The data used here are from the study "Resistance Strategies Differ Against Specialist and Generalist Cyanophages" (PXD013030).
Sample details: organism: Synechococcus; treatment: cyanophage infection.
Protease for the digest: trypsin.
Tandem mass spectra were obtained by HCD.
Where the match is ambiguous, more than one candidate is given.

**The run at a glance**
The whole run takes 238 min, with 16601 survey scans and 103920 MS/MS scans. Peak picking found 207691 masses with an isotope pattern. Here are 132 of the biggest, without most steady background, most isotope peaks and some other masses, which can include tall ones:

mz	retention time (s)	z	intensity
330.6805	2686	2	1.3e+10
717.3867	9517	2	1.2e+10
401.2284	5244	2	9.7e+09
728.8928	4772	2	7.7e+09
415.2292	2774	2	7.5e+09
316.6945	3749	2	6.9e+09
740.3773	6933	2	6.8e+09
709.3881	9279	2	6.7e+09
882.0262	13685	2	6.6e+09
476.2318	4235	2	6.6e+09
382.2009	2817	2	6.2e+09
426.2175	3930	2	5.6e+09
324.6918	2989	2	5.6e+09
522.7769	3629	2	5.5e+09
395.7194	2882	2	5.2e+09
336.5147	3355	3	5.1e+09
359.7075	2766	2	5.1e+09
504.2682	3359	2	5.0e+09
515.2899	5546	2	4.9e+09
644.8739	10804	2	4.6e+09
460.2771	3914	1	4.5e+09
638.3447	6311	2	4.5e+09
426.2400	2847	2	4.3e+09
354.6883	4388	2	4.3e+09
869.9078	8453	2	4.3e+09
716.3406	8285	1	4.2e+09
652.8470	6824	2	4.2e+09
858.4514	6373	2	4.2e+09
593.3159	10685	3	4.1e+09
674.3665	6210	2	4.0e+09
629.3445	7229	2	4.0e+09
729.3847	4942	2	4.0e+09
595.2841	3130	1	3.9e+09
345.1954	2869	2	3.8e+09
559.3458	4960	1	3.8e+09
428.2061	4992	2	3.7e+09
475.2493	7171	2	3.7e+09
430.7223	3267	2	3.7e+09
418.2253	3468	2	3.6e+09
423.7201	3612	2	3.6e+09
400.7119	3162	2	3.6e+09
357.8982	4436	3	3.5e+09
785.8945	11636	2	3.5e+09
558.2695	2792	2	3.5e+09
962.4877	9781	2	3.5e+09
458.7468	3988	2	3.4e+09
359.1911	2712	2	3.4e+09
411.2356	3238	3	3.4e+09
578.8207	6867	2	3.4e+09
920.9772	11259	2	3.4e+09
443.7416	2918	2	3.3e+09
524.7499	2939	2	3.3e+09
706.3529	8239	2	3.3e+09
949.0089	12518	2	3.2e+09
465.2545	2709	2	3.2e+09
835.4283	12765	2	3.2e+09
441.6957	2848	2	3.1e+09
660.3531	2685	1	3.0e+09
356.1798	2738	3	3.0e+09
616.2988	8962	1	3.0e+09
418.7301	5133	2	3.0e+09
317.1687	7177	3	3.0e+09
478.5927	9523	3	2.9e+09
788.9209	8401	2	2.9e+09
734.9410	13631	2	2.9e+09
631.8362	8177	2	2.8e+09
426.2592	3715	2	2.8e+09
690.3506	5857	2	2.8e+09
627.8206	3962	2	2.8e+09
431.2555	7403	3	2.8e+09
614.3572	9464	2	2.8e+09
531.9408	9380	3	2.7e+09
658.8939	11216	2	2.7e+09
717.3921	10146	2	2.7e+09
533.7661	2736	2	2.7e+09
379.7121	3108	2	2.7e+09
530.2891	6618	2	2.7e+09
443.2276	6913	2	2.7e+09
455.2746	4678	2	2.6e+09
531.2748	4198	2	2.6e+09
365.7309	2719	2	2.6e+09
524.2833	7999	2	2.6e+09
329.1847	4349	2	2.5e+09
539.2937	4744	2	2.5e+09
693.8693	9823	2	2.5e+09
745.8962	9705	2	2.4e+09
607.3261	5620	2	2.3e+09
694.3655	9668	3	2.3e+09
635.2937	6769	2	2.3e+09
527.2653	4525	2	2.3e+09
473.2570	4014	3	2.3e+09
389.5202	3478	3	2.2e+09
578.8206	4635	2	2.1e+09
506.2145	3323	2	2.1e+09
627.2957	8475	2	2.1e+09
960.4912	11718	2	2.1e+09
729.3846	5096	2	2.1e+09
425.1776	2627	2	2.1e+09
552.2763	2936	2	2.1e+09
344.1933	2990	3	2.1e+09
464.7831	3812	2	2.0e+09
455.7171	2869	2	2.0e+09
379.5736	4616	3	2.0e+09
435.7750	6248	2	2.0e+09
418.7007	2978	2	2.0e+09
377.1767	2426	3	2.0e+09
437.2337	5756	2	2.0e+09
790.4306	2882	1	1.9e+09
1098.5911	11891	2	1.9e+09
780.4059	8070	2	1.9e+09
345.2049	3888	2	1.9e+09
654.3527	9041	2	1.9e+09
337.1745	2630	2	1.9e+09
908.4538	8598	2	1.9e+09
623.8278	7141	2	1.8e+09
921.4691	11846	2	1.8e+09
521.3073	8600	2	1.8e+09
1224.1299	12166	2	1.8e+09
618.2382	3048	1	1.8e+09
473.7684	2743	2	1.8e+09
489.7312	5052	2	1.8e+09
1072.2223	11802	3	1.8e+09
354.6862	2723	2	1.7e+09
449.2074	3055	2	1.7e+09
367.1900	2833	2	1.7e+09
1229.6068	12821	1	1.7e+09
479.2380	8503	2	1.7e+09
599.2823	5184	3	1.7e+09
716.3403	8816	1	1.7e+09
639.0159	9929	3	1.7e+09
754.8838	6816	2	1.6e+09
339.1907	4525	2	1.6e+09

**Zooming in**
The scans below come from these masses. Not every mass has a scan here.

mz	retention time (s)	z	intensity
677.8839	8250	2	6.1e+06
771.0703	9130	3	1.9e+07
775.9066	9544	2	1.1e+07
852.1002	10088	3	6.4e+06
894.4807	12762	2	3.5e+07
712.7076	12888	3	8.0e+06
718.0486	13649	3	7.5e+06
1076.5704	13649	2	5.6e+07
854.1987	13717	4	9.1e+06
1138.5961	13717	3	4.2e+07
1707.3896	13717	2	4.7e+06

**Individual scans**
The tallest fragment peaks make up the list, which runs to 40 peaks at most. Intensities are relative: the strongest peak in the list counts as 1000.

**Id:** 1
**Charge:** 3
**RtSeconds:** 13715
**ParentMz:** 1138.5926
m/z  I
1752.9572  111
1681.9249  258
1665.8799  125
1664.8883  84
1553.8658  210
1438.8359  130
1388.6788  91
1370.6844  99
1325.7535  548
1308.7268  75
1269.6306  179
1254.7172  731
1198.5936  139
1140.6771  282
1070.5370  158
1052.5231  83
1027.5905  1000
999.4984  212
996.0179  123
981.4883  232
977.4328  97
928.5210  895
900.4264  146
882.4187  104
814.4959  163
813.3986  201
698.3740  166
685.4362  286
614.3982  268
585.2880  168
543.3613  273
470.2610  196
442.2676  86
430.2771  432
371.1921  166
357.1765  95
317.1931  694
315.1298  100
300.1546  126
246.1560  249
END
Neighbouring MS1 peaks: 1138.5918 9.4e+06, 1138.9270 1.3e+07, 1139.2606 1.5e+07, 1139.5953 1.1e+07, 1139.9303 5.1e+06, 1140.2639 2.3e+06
Assigned peaks:
246.1560: y2 +AR
317.1931: y3 +A
430.2771: y4 +L
543.3613: y5 +L
614.3982: y6 +A
685.4362: y7 +A
928.5210: y9 +NE
1027.5905: y10 +V
1140.6771: y11 +L
1254.7172: y12 +N
1325.7535: y13 +A
1438.8359: y14 +L
1553.8658: y15 +D
1681.9249: y17 +GA
1752.9572: y18 +A
300.1546: b3 +LAD
371.1921: b4 +A
470.2610: b5 +V
585.2880: b6 +D
698.3740: b7 +L
813.3986: b8 +D
900.4264: b9 +S
999.4984: b10 +V
1070.5370: b11 +A
1198.5936: b12 +Q
1269.6306: b13 +A
1370.6844: b14 +T
1308.7268: y13-17
1664.8883: y17-17
882.4187: b9-18
981.4883: b10-18
1052.5231: b11-18
442.2676: a5
315.1298: int(NEA)
357.1765: int(ADAV)
1665.8799: y17-17 13C
Likeliest peptide: LADAVDLDSVAQATSGFAGADLANLVNEAALLAAR (high, 99%)

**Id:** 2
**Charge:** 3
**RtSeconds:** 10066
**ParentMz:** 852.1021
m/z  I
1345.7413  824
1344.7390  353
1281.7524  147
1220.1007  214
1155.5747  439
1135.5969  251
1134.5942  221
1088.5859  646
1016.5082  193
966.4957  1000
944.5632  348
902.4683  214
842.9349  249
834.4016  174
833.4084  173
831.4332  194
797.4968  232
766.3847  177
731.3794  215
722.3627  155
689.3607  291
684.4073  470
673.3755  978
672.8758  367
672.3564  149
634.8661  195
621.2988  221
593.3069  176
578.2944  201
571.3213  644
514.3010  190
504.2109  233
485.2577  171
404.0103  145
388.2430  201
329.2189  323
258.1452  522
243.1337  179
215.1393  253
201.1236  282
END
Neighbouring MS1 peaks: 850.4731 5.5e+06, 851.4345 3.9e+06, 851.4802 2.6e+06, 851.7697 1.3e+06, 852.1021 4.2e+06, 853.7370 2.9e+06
Assigned peaks: nothing assigned
Likeliest peptide: unidentified

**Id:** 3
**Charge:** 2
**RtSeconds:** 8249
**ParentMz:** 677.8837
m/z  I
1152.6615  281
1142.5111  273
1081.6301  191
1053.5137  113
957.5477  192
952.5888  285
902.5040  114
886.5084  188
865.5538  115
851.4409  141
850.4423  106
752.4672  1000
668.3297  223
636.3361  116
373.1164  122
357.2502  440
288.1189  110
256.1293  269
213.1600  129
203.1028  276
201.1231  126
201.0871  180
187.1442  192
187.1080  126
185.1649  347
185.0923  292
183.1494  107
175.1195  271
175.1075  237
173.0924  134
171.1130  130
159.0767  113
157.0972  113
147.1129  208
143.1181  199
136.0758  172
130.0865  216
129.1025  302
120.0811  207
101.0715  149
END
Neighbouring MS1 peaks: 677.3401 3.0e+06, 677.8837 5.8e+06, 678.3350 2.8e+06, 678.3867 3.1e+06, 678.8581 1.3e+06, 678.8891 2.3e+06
Assigned peaks:
147.1129: y1 +K
357.2502: y3 +PL
752.4672: y7
865.5538: y8 +L
952.5888: y9 +S
1081.6301: y10 +E
1152.6615: y11 +A
203.1028: b2 +TT
129.1025: y1-18
130.0865: y1-17
185.0923: b2-18
256.1293: b3-18
175.1075: a2
143.1181: int(GL-28)
171.1130: int(GL)
173.0924: int(TA)
201.0871: int(AE)
201.1231: int(SL)
288.1189: int(AES)
101.0715: immonium Q
Likeliest peptide: TTAESLPQGLPLK (high, 99%)

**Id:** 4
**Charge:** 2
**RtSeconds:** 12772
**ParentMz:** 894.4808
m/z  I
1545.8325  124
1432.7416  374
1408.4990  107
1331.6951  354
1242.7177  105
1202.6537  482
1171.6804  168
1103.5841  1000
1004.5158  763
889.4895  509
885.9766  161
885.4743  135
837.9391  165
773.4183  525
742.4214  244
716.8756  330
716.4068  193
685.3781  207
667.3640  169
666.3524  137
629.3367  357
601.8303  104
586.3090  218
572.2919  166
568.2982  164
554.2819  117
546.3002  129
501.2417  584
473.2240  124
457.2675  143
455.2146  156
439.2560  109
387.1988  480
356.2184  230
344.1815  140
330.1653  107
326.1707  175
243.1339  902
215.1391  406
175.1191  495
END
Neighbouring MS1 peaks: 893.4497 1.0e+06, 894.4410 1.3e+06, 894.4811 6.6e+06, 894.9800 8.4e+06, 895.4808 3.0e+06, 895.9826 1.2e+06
Assigned peaks:
175.1191: y1 +R
387.1988: y3 +PD
501.2417: y4 +N
629.3367: y5 +K
742.4214: y6 +L
889.4895: y7 +F
1004.5158: y8 +D
1103.5841: y9 +V
1202.6537: y10 +V
601.8303: y10(2+)
1331.6951: y11 +E
666.3524: y11(2+)
1432.7416: y12 +T
716.8756: y12(2+)
1545.8325: y13 +L
773.4183: y13(2+)
837.9391: y14(2+) +E
243.1339: b2 +LE
356.2184: b3 +L
457.2675: b4 +T
586.3090: b5 +E
685.3781: b6 +V
439.2560: b4-18
568.2982: b5-18
667.3640: b6-18
215.1391: a2
885.4743: parent-18(2+)
326.1707: int(ELT-18)
330.1653: int(TEV)
344.1815: int(ELT)
473.2240: int(ELTE)
885.9766: parent-18(2+) 13C
Likeliest peptide: LELTEVVDFLKNPDR (high, 99%)

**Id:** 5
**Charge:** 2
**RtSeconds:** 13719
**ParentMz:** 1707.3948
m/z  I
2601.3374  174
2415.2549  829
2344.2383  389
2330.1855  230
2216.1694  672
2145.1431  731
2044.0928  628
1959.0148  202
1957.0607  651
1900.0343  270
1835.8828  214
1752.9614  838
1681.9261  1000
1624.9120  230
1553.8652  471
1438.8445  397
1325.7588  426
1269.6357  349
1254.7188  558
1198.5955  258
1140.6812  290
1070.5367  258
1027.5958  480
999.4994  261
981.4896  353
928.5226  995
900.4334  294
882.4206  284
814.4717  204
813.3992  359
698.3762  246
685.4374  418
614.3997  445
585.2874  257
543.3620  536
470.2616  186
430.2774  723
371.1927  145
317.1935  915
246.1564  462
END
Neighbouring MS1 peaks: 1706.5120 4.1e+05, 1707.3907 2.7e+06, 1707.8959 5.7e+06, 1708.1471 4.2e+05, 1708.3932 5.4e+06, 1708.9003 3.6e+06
Same neutral mass as scan 1, in a different charge state and at about the same time. Shared peaks include that scan's y10, y11, y12, y13, y14, y15, y17 and y18.
Assigned peaks:
246.1564: y2 +AR
317.1935: y3 +A
430.2774: y4 +L
543.3620: y5 +L
614.3997: y6 +A
685.4374: y7 +A
814.4717: y8 +E
928.5226: y9 +N
1027.5958: y10 +V
1140.6812: y11 +L
1254.7188: y12 +N
1325.7588: y13 +A
1438.8445: y14 +L
1553.8652: y15 +D
1624.9120: y16 +A
1681.9261: y17 +G
1752.9614: y18 +A
1900.0343: y19 +F
1957.0607: y20 +G
2044.0928: y21 +S
2145.1431: y22 +T
2216.1694: y23 +A
2344.2383: y24 +Q
2415.2549: y25 +A
371.1927: b4
470.2616: b5 +V
585.2874: b6 +D
698.3762: b7 +L
813.3992: b8 +D
900.4334: b9 +S
999.4994: b10 +V
1070.5367: b11 +A
1198.5955: b12 +Q
1269.6357: b13 +A
882.4206: b9-18
981.4896: b10-18
Likeliest peptide: LADAVDLDSVAQATSGFAGADLANLVNEAALLAAR (fairly high, 90%)

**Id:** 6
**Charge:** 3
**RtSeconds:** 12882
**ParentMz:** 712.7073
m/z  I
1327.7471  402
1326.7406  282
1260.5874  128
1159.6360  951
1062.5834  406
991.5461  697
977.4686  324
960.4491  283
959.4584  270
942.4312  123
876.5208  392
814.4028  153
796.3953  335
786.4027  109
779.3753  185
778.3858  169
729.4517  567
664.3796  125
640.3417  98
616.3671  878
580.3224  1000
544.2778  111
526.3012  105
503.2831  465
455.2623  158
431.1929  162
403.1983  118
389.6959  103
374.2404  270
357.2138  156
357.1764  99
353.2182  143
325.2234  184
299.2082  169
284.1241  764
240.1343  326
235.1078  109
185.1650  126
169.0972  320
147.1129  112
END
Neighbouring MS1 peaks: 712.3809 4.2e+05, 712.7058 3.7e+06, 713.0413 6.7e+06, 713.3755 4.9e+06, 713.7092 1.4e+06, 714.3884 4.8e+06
Assigned peaks:
147.1129: y1 +K
374.2404: y3 +NL
503.2831: y4 +E
616.3671: y5 +L
729.4517: y6 +L
876.5208: y7 +F
991.5461: y8 +D
1062.5834: y9 +A
1159.6360: y10 +P
580.3224: y10(2+)
455.2623: b5
526.3012: b6 +A
640.3417: b7 +N
814.4028: b9 +SS
977.4686: b10 +Y
1260.5874: b13 +PAD
357.2138: y3-17
796.3953: b9-18
959.4584: b10-18
960.4491: b10-17
169.0972: int(PA)
284.1241: int(PAD)
357.1764: int(LEN)
431.1929: int(PADF)
544.2778: int(PADFL)
Likeliest peptide: VGGIQANSSYPADFLLENLK (high, 99%)

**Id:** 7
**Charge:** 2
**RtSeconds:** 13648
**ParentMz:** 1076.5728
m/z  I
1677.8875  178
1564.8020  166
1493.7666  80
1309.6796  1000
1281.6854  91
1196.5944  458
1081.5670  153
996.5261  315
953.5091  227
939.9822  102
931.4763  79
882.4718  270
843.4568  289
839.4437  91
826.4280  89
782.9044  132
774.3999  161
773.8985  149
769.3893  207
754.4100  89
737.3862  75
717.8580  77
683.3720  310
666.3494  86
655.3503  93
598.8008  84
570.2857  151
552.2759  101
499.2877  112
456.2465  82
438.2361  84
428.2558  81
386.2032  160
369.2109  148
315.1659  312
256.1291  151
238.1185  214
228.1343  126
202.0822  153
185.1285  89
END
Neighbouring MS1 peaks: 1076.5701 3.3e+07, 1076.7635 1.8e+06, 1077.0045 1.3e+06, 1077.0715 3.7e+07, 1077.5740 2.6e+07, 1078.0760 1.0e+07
Assigned peaks:
843.4568: y9
769.3893: b6
882.4718: b7 +L
953.5091: b8 +A
1081.5670: b9 +Q
1196.5944: b10 +D
598.8008: b10(2+)
1309.6796: b11 +L
1493.7666: b13 +PS
1564.8020: b14 +A
782.9044: b14(2+)
1677.8875: b15 +L
839.4437: b15(2+)
939.9822: b17(2+) +SN
996.5261: b18(2+) +L
826.4280: y9-17
773.8985: b14-18(2+)
931.4763: b17-17(2+)
1281.6854: a11
185.1285: int(LA)
202.0822: int(SN)
228.1343: int(NL)
238.1185: int(PSA-18)
256.1291: int(PSA)
315.1659: int(LSN)
369.2109: int(LPSA)
386.2032: int(ALSN)
456.2465: int(PSALS)
570.2857: int(PSALSN)
774.3999: b14-18(2+) 13C
Likeliest peptide: LEEFLHLAQDLPSALSNLAA (high, 99%)

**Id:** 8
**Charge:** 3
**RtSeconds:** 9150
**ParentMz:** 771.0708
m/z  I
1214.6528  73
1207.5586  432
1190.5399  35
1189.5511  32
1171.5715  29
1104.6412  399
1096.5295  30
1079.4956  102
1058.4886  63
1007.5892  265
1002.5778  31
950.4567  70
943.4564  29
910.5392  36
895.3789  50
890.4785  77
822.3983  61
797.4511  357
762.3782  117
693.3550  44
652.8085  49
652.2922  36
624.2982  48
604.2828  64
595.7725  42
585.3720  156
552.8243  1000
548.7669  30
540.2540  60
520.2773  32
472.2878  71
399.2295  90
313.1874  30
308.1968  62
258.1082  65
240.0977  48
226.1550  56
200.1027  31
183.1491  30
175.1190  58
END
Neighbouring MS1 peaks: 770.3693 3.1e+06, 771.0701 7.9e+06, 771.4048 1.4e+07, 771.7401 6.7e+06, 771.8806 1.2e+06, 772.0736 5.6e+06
Assigned peaks:
175.1190: y1 +R
472.2878: y4 +PSL
585.3720: y5 +L
797.4511: y7 +PD
399.2295: y7(2+)
910.5392: y8 +L
1007.5892: y9 +P
1104.6412: y10 +P
552.8243: y10(2+)
226.1550: b2 +KP
313.1874: b3 +S
693.3550: b7
822.3983: b8 +E
950.4567: b9 +Q
1079.4956: b10 +E
540.2540: b10(2+)
1207.5586: b11 +Q
604.2828: b11(2+)
652.8085: b12(2+) +P
1189.5511: b11-18
1190.5399: b11-17
595.7725: b11-17(2+)
240.0977: int(EQ-18)
258.1082: int(EQ)
308.1968: int(PPL)
520.2773: int(PPLPD)
Likeliest peptide: KPSPPGEEQEQPPLPDLPSLR (high, 99%)

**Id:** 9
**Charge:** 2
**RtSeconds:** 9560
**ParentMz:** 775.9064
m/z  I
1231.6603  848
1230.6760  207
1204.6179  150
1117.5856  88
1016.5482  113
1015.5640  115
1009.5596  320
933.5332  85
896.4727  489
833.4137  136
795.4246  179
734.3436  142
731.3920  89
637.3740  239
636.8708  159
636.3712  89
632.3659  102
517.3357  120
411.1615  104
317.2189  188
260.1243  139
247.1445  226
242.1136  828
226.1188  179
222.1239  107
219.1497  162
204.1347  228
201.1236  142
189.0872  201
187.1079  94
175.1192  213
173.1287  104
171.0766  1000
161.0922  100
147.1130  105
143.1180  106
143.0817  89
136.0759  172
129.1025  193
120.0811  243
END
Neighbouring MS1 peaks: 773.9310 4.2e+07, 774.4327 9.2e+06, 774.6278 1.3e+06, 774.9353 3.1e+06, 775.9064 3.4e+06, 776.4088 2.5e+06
Assigned peaks:
147.1130: y1 +K
204.1347: y2 +G
143.0817: b2 +AA
129.1025: y1-18
187.1079: y2-17
120.0811: immonium F
Likeliest peptide: AAGLAVELDGSGSAFGK with an M+1 precursor (very low, 25%)

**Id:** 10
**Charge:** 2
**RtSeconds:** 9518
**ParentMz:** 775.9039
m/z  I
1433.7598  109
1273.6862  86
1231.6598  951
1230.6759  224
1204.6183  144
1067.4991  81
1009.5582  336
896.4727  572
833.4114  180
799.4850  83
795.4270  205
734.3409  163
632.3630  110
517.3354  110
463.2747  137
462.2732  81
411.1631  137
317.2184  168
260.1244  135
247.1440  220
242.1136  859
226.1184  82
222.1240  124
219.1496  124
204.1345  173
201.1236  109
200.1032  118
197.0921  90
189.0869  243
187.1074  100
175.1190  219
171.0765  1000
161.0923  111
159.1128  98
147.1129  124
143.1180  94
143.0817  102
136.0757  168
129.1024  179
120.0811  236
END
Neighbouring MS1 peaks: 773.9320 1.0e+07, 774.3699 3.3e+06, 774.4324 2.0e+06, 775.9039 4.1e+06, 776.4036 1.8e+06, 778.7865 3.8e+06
Assigned peaks:
147.1129: y1 +K
204.1345: y2 +G
1067.4991: y11
143.0817: b2 +AA
200.1032: b3 +G
129.1024: y1-18
187.1074: y2-17
120.0811: immonium F
Likeliest peptide: AAGLAVELDGSGSAFGK with an M+1 precursor (medium, 65%)

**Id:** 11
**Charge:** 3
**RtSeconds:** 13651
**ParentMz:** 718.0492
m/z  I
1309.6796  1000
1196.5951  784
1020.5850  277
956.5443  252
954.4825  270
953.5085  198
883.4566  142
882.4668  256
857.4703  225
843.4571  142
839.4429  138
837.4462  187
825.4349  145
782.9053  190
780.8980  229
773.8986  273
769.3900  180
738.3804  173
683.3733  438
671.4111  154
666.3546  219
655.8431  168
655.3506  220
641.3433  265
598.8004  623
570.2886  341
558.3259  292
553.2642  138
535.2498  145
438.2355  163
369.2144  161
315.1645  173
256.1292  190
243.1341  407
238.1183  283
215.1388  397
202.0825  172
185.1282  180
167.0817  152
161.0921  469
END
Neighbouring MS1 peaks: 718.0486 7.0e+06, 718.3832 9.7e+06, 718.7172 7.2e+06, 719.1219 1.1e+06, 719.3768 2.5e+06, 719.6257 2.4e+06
The same neutral mass as scan 7, in a different charge state and at about the same time. Shared peaks include scan 7's b7, b8, b10, b10(2+), b11, b14(2+), b15(2+) and y9.
Assigned peaks:
161.0921: y2 +AA
843.4571: y9
956.5443: y10 +L
243.1341: b2 +LE
769.3900: b6
882.4668: b7 +L
953.5085: b8 +A
1196.5951: b10 +QD
598.8004: b10(2+)
1309.6796: b11 +L
782.9053: b14(2+) +PSA
839.4429: b15(2+) +L
738.3804: b13-18(2+)
773.8986: b14-18(2+)
215.1388: a2
185.1282: int(LA)
202.0825: int(SN)
238.1183: int(PSA-18)
256.1292: int(PSA)
315.1645: int(LSN)
369.2144: int(LPSA)
570.2886: int(PSALSN)
Likeliest peptide: LEEFLHLAQDLPSALSNLAA (fairly high, 90%)

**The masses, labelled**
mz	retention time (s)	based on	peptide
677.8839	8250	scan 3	TTAESLPQGLPLK
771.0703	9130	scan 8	KPSPPGEEQEQPPLPDLPSLR
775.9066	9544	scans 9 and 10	AAGLAVELDGSGSAFGK with an M+1 precursor (uncertain)
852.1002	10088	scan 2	unknown
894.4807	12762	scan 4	LELTEVVDFLKNPDR
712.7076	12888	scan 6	VGGIQANSSYPADFLLENLK
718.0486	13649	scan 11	LEEFLHLAQDLPSALSNLAA
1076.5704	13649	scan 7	LEEFLHLAQDLPSALSNLAA
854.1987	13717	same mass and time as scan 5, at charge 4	LADAVDLDSVAQATSGFAGADLANLVNEAALLAAR
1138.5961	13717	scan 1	LADAVDLDSVAQATSGFAGADLANLVNEAALLAAR
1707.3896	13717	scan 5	LADAVDLDSVAQATSGFAGADLANLVNEAALLAAR